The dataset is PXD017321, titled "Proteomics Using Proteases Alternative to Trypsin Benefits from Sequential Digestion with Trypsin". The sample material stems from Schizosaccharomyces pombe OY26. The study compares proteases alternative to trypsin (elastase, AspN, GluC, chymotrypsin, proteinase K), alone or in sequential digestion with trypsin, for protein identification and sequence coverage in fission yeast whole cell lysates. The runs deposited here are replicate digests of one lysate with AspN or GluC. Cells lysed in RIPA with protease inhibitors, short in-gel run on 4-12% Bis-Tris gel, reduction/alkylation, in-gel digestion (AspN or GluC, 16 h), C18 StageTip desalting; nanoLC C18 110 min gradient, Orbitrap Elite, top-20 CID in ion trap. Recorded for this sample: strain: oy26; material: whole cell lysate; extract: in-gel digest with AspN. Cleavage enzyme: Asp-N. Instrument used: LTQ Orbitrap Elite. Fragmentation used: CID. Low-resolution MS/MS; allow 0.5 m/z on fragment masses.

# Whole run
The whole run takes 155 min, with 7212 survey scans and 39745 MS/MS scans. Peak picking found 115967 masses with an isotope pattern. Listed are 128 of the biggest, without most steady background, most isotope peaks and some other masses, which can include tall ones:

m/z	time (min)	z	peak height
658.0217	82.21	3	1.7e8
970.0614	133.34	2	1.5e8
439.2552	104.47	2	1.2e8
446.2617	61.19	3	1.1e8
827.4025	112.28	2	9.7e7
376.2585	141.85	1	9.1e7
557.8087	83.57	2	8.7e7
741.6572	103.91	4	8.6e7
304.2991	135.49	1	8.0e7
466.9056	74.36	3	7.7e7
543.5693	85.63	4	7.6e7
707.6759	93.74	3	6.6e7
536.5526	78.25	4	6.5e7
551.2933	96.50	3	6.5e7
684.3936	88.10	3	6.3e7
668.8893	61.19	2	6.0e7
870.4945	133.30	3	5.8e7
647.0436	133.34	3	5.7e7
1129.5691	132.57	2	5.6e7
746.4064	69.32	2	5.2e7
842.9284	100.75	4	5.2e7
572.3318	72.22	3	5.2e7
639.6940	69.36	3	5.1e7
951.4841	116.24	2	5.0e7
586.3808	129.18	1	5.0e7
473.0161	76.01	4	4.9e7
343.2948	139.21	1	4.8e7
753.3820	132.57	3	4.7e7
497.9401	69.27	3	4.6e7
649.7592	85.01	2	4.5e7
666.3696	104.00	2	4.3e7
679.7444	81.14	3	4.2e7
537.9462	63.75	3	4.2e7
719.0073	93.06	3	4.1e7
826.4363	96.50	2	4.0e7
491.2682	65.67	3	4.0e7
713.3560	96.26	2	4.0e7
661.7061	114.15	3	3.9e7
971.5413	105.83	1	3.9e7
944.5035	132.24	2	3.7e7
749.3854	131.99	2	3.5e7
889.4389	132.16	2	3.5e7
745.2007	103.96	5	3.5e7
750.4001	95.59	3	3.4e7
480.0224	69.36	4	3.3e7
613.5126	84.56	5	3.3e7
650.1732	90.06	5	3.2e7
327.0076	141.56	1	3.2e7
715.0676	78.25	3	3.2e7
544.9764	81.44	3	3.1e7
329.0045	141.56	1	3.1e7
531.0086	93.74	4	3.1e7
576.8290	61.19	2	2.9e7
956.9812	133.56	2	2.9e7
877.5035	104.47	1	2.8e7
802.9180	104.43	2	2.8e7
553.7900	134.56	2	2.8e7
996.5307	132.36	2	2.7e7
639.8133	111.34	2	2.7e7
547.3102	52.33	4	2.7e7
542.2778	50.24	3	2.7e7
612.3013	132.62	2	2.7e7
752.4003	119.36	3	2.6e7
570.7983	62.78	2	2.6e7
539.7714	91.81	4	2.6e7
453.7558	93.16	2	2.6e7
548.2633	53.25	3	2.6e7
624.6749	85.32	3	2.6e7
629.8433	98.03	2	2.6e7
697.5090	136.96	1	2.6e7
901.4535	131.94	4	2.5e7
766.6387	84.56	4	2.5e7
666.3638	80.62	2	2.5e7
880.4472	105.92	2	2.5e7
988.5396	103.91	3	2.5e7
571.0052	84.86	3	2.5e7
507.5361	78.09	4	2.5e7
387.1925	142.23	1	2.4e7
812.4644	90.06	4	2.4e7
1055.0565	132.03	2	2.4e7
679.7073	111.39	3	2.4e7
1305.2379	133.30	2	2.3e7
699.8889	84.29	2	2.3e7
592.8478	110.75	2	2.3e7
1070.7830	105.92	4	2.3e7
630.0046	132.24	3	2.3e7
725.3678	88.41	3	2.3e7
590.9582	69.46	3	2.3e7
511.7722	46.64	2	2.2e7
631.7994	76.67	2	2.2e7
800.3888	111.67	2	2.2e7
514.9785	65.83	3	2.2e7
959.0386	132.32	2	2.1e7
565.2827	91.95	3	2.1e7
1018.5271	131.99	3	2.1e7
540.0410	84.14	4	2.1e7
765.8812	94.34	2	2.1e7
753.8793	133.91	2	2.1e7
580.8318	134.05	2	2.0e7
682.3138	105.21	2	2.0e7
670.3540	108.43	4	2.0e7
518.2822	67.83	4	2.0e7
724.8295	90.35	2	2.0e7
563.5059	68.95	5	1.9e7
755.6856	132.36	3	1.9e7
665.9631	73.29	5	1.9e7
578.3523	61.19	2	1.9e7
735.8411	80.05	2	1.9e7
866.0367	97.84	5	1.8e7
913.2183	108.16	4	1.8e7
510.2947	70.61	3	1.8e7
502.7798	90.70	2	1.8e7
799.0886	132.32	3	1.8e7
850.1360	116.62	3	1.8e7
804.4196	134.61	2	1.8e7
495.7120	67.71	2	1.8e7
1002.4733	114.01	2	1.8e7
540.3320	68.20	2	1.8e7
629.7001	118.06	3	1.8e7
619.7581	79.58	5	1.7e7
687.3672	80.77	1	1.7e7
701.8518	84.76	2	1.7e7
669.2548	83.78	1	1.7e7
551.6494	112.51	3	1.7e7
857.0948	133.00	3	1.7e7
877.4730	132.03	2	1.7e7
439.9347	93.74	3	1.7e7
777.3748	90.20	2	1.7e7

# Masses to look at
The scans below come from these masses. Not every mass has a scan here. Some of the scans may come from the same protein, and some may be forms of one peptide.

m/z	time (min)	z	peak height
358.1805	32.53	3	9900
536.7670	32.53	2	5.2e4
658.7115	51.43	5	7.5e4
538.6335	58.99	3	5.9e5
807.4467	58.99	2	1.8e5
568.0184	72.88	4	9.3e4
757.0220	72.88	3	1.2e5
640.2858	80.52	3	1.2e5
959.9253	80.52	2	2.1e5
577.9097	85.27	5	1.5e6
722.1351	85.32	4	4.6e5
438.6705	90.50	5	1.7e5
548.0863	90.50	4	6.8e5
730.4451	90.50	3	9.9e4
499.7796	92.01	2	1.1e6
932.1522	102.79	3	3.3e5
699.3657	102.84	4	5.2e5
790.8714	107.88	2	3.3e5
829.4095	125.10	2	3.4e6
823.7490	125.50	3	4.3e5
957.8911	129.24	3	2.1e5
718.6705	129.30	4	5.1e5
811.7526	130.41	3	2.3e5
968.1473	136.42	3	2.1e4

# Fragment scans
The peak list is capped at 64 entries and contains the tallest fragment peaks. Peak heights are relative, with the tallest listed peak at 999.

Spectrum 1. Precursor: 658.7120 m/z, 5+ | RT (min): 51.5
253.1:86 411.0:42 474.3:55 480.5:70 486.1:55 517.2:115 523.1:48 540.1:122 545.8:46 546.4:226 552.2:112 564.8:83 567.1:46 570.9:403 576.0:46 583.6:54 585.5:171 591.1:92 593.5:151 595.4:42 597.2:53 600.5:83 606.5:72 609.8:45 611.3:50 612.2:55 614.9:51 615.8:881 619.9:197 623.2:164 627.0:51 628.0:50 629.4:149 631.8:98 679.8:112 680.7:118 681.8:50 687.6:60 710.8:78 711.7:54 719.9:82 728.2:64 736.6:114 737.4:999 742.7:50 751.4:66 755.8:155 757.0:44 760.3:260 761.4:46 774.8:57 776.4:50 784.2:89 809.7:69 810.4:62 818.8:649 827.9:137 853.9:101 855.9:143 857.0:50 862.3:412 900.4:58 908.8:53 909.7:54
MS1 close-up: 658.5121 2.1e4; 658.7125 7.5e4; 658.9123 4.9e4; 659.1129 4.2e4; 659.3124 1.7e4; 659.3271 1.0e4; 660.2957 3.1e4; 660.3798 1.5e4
Top hit: DHPVVGEHVHTETQSYNEPYMQRHRIE as its M+1 isotope (likely); else DHPVVGEHVHTETQSYNEPYMQ(deam)RHRIE (unlikely)
Protein: Mitochondrial intermembrane space import and assembly protein 40 (mia40, P87059)
Annotated peaks for the first candidate:
615.8 y9²⁺
679.8 y10²⁺
862.3 y13²⁺
253.1 b2
784.2 b14²⁺
827.9 b15²⁺
552.2 b15³⁺
719.9 b13²⁺ or b19³⁺

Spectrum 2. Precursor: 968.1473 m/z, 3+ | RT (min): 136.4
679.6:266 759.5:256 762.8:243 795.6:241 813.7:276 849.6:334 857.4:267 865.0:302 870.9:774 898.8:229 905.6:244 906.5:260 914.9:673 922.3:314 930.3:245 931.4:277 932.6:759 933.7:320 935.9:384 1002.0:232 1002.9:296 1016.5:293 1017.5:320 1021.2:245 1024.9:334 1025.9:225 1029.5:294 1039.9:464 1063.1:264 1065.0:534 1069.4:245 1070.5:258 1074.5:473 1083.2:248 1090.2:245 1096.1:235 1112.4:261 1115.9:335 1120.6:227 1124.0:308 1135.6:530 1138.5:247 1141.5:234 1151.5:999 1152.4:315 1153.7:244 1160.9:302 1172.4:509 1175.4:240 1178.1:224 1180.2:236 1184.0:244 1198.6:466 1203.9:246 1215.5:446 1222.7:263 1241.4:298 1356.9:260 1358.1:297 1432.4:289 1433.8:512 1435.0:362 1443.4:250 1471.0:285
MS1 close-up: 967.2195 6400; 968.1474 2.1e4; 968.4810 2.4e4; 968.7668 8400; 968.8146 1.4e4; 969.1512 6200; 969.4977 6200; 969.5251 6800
Top hit: no reliable match

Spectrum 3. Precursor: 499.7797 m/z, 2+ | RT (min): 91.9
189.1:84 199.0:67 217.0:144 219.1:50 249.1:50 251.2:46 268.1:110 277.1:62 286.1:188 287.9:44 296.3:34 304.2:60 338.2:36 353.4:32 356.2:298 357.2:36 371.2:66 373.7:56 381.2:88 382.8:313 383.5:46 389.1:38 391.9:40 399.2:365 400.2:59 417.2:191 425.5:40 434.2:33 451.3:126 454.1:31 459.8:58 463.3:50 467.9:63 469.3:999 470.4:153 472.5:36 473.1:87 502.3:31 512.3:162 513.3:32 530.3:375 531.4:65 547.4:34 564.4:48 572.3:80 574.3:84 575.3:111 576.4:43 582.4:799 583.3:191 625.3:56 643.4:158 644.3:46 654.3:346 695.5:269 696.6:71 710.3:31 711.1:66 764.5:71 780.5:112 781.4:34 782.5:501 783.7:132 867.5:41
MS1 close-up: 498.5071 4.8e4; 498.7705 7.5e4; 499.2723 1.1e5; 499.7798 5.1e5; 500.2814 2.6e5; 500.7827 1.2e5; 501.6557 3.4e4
Top hit: DTSLIIHSL (confident)
Protein: Uncharacterized protein C21B10.08c (SPBC21B10.08c, P78833)
Annotated peaks:
219.1 y2
356.2 y3
469.3 y4
582.4 y5
695.5 y6
782.5 y7
217.0 b2
304.2 b3
417.2 b4
530.3 b5
643.4 b6
780.5 b7
867.5 b8
338.2 y3-H2O
451.3 y4-H2O
564.4 y5-H2O
764.5 y7-H2O
382.8 y7-H2O²⁺
199.0 b2-H2O
286.1 b3-H2O
399.2 b4-H2O
512.3 b5-H2O
625.3 b6-H2O
189.1 a2
357.2 y3+i
400.2 b4-H2O+i
470.4 y4+i
513.3 b5-H2O+i
531.4 b5+i
583.3 y5+i
644.3 b6+i
696.6 y6+i
781.4 b7+i
783.7 y7+i

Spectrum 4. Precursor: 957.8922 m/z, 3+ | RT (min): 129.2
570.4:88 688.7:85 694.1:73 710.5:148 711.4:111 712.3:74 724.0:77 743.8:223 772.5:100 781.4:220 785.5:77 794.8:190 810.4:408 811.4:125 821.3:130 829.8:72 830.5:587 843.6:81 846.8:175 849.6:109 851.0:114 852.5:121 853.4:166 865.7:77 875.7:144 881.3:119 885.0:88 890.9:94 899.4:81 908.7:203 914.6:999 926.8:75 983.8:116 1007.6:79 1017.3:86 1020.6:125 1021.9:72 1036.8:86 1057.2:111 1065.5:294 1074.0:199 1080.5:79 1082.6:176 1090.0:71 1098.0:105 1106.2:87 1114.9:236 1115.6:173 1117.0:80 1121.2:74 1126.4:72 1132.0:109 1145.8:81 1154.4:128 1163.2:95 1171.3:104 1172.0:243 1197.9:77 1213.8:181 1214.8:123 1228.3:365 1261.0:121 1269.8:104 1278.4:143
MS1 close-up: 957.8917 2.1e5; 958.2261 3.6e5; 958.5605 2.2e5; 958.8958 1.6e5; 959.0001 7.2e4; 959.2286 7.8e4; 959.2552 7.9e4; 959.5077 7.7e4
Top hit: DVHTEEVPIKVKLVAPPLYVLLTNAL (confident)
Protein: Eukaryotic translation initiation factor 2 subunit alpha (tif211, P56286)
Annotated peaks:
1213.8 y11
926.8 y17²⁺
1145.8 y21²⁺
1261.0 y23²⁺
810.4 b7
1020.6 b9
688.7 b12²⁺
794.8 b14²⁺
1065.5 b19²⁺
1114.9 b20²⁺
1171.3 b21²⁺
1278.4 b23²⁺
914.6 b25³⁺
785.5 b14-H2O²⁺
743.8 b20³⁺ or y7
811.4 b7+i
1214.8 y11+i

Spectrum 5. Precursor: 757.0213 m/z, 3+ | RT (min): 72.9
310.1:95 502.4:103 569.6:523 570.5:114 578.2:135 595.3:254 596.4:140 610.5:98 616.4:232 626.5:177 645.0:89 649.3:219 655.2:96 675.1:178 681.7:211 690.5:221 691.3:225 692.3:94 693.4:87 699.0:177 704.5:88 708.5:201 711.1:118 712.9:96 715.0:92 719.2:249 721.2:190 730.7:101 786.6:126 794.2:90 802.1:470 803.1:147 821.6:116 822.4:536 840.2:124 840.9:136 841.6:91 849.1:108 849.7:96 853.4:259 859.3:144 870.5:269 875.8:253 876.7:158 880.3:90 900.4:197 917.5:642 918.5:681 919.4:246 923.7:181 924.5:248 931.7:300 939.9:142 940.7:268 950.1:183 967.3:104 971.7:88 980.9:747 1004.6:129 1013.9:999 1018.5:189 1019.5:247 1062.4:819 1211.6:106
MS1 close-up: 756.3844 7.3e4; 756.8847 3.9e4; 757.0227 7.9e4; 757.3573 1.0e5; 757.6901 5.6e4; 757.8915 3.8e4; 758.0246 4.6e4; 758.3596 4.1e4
Top hit: DKFQAMQAC(cam)FQKHPEIYQ (confident)
Protein: Mitochondrial intermembrane space import and assembly protein 40 (mia40, P87059)
Annotated peaks:
310.1 y2
649.3 y5
595.3 y9²⁺
711.1 y11²⁺
840.9 y13²⁺
875.8 y14²⁺
939.9 y15²⁺
1013.9 y16²⁺
721.2 b6
859.3 b14²⁺
980.9 b16²⁺
1062.4 b17²⁺
802.1 b13-H2O²⁺

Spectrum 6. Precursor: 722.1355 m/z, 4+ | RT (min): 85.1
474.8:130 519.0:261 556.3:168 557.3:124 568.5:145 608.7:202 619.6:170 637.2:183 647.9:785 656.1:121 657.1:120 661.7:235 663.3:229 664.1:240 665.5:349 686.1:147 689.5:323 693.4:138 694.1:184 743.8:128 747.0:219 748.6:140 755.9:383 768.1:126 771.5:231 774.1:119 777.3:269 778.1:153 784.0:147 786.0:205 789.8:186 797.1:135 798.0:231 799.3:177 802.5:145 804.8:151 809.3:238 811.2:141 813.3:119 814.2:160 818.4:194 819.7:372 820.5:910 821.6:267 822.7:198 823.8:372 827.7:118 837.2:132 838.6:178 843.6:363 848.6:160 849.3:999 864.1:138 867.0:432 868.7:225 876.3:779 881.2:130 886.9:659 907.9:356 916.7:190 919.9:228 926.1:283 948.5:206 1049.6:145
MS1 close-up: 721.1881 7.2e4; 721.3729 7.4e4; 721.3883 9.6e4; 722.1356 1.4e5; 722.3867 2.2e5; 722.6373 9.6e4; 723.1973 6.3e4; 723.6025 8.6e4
Top hit: DLLSKVNEHVLKSEPFTKTYYFAR (confident)
Protein: Uncharacterized protein C21B10.08c (SPBC21B10.08c, P78833)
Annotated peaks:
556.3 y4
820.5 y6
948.5 y7
1049.6 y8
819.7 y13²⁺
876.3 y14²⁺
568.5 b10²⁺
797.1 b14²⁺
821.6 y6+i

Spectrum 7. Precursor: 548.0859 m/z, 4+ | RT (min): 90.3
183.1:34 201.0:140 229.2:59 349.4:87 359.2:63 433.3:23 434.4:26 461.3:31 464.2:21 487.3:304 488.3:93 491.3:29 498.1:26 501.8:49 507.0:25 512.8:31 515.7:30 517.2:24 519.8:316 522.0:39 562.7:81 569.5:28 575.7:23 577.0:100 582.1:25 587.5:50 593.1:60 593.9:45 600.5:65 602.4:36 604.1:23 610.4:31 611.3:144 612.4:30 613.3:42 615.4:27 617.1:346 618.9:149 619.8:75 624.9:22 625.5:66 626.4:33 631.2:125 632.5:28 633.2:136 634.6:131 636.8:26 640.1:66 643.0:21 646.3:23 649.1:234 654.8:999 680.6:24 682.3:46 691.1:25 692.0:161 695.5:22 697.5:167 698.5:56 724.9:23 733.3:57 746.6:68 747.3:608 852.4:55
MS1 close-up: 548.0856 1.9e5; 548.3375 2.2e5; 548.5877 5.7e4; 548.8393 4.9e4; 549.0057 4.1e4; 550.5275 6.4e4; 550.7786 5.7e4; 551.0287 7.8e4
Top hit: DLLAQISRRLTPQPIKIRA (confident)
Protein: Eukaryotic translation initiation factor 2 subunit alpha (tif211, P56286)
Annotated peaks:
359.2 y3
487.3 y4
600.5 y5
697.5 y6
349.4 y6²⁺
617.1 y16³⁺
654.8 y17³⁺
634.6 b11²⁺
747.3 b13²⁺
201.0 a2
488.3 y4+i
698.5 y6+i

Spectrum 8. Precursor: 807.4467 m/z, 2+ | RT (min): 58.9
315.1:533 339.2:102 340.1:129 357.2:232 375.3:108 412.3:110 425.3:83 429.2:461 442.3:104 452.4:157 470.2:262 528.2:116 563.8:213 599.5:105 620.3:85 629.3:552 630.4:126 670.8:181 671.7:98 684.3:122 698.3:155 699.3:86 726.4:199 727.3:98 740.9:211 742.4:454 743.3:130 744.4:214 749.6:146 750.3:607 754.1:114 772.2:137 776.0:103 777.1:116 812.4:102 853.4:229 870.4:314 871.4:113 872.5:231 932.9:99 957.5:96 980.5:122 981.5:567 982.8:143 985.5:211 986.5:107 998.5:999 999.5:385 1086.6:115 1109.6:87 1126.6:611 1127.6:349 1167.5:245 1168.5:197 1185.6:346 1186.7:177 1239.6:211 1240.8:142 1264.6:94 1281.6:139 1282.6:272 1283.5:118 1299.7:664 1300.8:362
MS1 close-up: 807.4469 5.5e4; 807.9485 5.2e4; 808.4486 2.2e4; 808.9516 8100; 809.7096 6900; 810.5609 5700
Top hit: DSATLKQQLTVNPKA (confident)
Protein: Uncharacterized protein C21B10.08c (SPBC21B10.08c, P78833)
Annotated peaks:
315.1 y3
429.2 y4
528.2 y5
629.3 y6
742.4 y7
870.4 y8
998.5 y9
1126.6 y10
563.8 y10²⁺
1239.6 y11
620.3 y11²⁺
670.8 y12²⁺
750.3 y14²⁺
744.4 b7
872.5 b8
985.5 b9
1086.6 b10
1185.6 b11
1299.7 b12
853.4 y8-NH3
980.5 y9-H2O
981.5 y9-NH3
1109.6 y10-NH3
470.2 b5-H2O
726.4 b7-H2O
1167.5 b11-H2O
1281.6 b12-H2O
1282.6 b12-NH3
957.5 a9
630.4 y6+i
743.3 y7+i
871.4 y8+i
986.5 b9+i
999.5 y9+i
1127.6 y10+i
1186.7 b11+i
1283.5 b12-NH3+i
1300.8 b12+i

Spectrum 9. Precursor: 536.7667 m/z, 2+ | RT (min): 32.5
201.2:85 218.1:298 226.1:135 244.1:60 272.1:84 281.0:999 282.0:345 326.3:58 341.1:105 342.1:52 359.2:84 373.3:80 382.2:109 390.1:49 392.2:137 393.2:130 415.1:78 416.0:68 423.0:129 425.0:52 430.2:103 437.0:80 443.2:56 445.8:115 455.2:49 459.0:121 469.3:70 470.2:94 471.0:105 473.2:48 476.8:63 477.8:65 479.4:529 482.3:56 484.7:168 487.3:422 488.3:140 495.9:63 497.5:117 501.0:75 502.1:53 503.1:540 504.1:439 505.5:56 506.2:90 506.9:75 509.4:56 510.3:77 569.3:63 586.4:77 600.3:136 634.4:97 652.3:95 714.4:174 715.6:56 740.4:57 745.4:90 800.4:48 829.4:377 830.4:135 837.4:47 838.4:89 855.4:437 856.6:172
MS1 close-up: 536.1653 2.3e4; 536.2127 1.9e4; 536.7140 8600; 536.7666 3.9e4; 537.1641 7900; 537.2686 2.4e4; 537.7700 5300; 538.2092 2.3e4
Top hit: DKDNLGPDAK (confident)
Protein: Uncharacterized protein C21B10.08c (SPBC21B10.08c, P78833)
Annotated peaks:
218.1 y2
430.2 y4
487.3 y5
600.3 y6
714.4 y7
829.4 y8
479.4 y9²⁺
244.1 b2
359.2 b3
473.2 b4
586.4 b5
740.4 b7
855.4 b8
469.3 y5-H2O
226.1 b2-H2O
341.1 b3-H2O
455.2 b4-H2O
569.3 b5-NH3
837.4 b8-H2O
838.4 b8-NH3
488.3 y5+i
715.6 y7+i
830.4 y8+i

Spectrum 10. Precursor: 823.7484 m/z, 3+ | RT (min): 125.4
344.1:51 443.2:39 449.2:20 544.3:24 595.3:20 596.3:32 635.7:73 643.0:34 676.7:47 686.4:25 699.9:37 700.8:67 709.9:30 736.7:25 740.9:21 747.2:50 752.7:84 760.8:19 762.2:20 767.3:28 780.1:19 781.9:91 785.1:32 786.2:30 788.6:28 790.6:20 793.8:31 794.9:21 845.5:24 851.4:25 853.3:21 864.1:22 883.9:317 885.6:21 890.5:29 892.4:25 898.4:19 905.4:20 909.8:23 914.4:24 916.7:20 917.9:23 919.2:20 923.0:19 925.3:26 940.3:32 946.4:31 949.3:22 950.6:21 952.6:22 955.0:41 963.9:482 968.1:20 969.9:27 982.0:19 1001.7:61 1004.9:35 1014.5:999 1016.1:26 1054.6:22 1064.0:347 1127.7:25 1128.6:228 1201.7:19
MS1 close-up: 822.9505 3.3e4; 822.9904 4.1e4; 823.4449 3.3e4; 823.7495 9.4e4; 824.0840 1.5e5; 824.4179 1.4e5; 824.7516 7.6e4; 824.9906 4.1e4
Top hit: DVEVTC(cam)FGYEGINAIKAALKAAE (confident)
Protein: Eukaryotic translation initiation factor 2 subunit alpha (tif211, P56286)
Annotated peaks:
699.9 y14²⁺
781.9 y15²⁺
883.9 y17²⁺
963.9 y18²⁺
1014.5 y19²⁺
1064.0 y20²⁺
752.7 y21³⁺
344.1 b3
443.2 b4
544.3 b5
851.4 b7
969.9 b18²⁺

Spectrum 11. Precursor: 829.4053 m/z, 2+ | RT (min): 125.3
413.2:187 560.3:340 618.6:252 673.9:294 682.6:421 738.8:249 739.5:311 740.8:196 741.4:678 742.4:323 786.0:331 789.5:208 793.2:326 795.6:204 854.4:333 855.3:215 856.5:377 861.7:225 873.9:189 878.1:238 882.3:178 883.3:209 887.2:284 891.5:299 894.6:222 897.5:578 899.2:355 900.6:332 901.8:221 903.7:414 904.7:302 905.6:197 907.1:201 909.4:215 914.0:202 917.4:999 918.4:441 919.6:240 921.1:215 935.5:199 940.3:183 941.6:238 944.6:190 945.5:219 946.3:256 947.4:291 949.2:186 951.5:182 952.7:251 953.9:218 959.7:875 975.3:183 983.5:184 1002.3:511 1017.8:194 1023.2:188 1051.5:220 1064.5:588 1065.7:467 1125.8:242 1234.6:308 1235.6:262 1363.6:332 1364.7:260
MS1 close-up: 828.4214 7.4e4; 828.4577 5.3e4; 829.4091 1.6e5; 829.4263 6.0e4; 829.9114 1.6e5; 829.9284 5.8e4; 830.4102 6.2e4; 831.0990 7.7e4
Top hit: DAKNPDYIFGLELY (confident)
Protein: Uncharacterized protein C21B10.08c (SPBC21B10.08c, P78833)
Annotated peaks:
741.4 y6
854.4 y7
917.4 b8
1064.5 b9
1234.6 b11
1363.6 b12
742.4 y6+i
855.3 y7+i
918.4 b8+i
1235.6 b11+i
1364.7 b12+i

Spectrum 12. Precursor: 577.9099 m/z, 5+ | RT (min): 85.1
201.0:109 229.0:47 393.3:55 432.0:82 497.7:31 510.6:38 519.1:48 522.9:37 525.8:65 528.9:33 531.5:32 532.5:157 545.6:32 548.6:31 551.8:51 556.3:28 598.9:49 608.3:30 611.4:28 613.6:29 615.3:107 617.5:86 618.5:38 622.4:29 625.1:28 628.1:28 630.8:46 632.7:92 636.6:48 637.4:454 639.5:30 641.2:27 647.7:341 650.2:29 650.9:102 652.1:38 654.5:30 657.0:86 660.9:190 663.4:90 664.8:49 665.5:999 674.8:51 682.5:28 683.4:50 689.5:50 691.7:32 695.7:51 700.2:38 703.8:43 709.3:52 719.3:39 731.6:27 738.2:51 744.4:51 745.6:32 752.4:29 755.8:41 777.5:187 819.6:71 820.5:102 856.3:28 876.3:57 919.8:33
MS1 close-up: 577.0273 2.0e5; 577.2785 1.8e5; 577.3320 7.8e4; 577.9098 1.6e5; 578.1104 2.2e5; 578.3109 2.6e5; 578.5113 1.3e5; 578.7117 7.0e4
Top hit: DLLSKVNEHVLKSEPFTKTYYFAR (confident)
Protein: Uncharacterized protein C21B10.08c (SPBC21B10.08c, P78833)
Annotated peaks:
393.3 y3
556.3 y4
719.3 y5
820.5 y6
647.7 y10²⁺
617.5 y15³⁺
663.4 y16³⁺
752.4 b7-H2O
201.0 a2
777.5 y19³⁺ or b20³⁺

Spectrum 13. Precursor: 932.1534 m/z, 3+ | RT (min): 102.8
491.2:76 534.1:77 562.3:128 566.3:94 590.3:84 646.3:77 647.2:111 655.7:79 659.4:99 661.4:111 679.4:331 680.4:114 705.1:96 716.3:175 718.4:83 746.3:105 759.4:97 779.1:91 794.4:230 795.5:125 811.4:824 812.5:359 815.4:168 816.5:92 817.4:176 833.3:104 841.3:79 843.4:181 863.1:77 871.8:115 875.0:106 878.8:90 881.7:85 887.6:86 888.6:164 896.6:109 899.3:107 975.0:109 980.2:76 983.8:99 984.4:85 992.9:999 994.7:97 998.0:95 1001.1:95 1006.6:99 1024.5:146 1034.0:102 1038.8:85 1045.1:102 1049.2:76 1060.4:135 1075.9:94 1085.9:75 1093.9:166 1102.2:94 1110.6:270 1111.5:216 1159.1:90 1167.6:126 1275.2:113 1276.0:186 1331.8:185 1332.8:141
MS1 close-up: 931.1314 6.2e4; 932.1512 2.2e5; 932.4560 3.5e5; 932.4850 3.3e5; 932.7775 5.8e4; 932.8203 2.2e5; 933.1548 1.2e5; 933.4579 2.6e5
Top hit: DAFKLAISNPDHVFEGLEPPKSGVIN (probable)
Protein: Eukaryotic translation initiation factor 2 subunit alpha (tif211, P56286)
Annotated peaks:
811.4 y8
975.0 y18²⁺
679.4 y19³⁺
646.3 b6
759.4 b7
655.7 b12²⁺
705.1 b13²⁺
871.8 b16²⁺
992.9 b18²⁺
1275.2 b24²⁺
794.4 y8-NH3
1110.6 y11 or y21²⁺
795.5 y8-NH3+i
812.5 y8+i

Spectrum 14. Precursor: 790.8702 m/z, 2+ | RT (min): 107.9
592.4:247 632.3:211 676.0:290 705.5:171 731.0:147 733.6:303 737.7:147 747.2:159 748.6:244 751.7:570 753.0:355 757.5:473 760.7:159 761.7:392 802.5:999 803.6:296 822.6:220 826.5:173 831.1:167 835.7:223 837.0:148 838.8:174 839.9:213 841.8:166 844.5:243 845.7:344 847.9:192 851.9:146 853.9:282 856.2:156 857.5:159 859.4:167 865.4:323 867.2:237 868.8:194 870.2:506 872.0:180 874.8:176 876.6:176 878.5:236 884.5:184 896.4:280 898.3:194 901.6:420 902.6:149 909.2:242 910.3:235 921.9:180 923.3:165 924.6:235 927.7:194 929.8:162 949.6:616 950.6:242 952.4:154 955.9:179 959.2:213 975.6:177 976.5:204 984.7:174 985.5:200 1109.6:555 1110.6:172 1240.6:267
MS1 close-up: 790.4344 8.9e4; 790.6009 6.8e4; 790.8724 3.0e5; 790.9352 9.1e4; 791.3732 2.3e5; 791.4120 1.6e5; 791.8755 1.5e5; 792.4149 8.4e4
Top hit: DPQMC(cam)FPIFAAQR (confident)
Protein: Glutathione S-transferase 3 (gst3, Q9P6M1)
Annotated peaks:
592.4 y5
705.5 y6
802.5 y7
949.6 y8
1109.6 y9
1240.6 y10
733.6 y12²⁺
632.3 b5
859.4 b7-NH3
803.6 y7+i
950.6 y8+i
1110.6 y9+i

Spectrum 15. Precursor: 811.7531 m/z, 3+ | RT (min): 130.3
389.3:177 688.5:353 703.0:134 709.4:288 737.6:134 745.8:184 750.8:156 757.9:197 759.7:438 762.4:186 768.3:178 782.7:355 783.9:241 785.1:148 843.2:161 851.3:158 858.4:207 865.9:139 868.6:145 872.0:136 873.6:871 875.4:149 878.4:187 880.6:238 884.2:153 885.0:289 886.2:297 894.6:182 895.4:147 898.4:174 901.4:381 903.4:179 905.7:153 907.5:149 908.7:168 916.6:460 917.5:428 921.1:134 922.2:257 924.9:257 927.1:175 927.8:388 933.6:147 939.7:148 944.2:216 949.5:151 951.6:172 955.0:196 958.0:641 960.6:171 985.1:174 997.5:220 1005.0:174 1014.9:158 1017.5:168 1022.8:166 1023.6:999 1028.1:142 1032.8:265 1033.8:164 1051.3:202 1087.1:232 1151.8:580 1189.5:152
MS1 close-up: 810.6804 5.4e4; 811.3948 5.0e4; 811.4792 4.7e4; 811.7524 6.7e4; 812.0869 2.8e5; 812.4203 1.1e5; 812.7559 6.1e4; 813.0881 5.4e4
Top hit: DVMNMEKEIVNLTPMSVIKEI (probable)
Protein: Mitochondrial intermembrane space import and assembly protein 40 (mia40, P87059)
Annotated peaks:
389.3 y3
688.5 y6
916.6 y8
1017.5 y9
922.2 y16²⁺
1189.5 b10
759.7 b13²⁺
873.6 b15²⁺
1087.1 b19²⁺
1151.8 b20²⁺

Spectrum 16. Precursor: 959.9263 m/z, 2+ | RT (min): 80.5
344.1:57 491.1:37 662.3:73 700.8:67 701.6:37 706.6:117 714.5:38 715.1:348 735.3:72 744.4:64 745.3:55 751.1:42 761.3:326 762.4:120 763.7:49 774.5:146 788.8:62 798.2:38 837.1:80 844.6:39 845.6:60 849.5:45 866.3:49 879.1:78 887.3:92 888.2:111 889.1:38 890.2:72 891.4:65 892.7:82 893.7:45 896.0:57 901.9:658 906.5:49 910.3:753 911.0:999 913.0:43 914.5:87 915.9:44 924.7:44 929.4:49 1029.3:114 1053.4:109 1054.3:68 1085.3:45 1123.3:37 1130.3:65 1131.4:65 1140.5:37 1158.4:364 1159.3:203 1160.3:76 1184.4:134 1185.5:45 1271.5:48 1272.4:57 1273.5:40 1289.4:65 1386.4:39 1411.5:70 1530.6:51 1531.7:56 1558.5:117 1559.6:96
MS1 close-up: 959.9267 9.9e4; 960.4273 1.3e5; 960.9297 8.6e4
Top hit: (ac)-STTSC(cam)RMYENRFPEV (confident)
Protein: Eukaryotic translation initiation factor 2 subunit alpha (tif211, P56286)
Annotated peaks:
344.1 y3
491.1 y4
761.3 y6
1053.4 y8
1184.4 y9
735.3 b6
866.3 b7
1029.3 b8
1158.4 b9
1272.4 b10
715.1 b11²⁺
1140.5 b9-H2O
1411.5 b11-NH3
1558.5 b12-NH3
1130.3 a9
762.4 y6+i
1054.3 y8+i
1159.3 b9+i
1185.5 y9+i
1273.5 b10+i
1559.6 b12-NH3+i

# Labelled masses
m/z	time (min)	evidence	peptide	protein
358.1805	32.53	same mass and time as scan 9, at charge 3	DKDNLGPDAK	SPBC21B10.08c
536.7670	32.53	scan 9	DKDNLGPDAK	SPBC21B10.08c
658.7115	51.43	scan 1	DHPVVGEHVHTETQSYNEPYMQRHRIE as its M+1 isotope (uncertain)	mia40
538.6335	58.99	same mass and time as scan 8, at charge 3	DSATLKQQLTVNPKA	SPBC21B10.08c
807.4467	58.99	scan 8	DSATLKQQLTVNPKA	SPBC21B10.08c
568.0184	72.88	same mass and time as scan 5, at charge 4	DKFQAMQAC(cam)FQKHPEIYQ	mia40
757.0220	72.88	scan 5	DKFQAMQAC(cam)FQKHPEIYQ	mia40
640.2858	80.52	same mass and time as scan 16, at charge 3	(ac)-STTSC(cam)RMYENRFPEV	tif211
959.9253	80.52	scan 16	(ac)-STTSC(cam)RMYENRFPEV	tif211
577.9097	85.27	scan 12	DLLSKVNEHVLKSEPFTKTYYFAR	SPBC21B10.08c
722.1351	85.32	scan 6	DLLSKVNEHVLKSEPFTKTYYFAR	SPBC21B10.08c
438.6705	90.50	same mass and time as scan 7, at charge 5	DLLAQISRRLTPQPIKIRA	tif211
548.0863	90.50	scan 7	DLLAQISRRLTPQPIKIRA	tif211
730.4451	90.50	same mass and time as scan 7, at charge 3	DLLAQISRRLTPQPIKIRA	tif211
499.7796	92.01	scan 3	DTSLIIHSL	SPBC21B10.08c
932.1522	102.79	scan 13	DAFKLAISNPDHVFEGLEPPKSGVIN	tif211
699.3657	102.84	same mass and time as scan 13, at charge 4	DAFKLAISNPDHVFEGLEPPKSGVIN	tif211
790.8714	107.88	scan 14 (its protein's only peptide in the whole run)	DPQMC(cam)FPIFAAQR	gst3 (rests on one peptide)
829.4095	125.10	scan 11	DAKNPDYIFGLELY	SPBC21B10.08c
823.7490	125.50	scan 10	DVEVTC(cam)FGYEGINAIKAALKAAE	tif211
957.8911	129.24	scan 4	DVHTEEVPIKVKLVAPPLYVLLTNAL	tif211
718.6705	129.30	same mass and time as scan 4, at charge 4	DVHTEEVPIKVKLVAPPLYVLLTNAL	tif211
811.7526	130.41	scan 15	DVMNMEKEIVNLTPMSVIKEI	mia40
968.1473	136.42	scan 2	unassigned	-

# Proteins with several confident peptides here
- Scans 1, 5 and 15: 3 peptides of Mitochondrial intermembrane space import and assembly protein 40 (mia40, P87059). These scans cover residues 85-111, 235-252 and 293-313 of its 313 residues.
- Scans 3, 6, 8, 9, 11 and 12: 5 peptides of Uncharacterized protein C21B10.08c (SPBC21B10.08c, P78833). These scans cover residues 26-63, 110-119 and 130-153 of its 198 residues.
- Scans 4, 7, 10, 13 and 16: 5 peptides of Eukaryotic translation initiation factor 2 subunit alpha (tif211, P56286). These scans cover residues 2-16 and 143-236 of its 306 residues.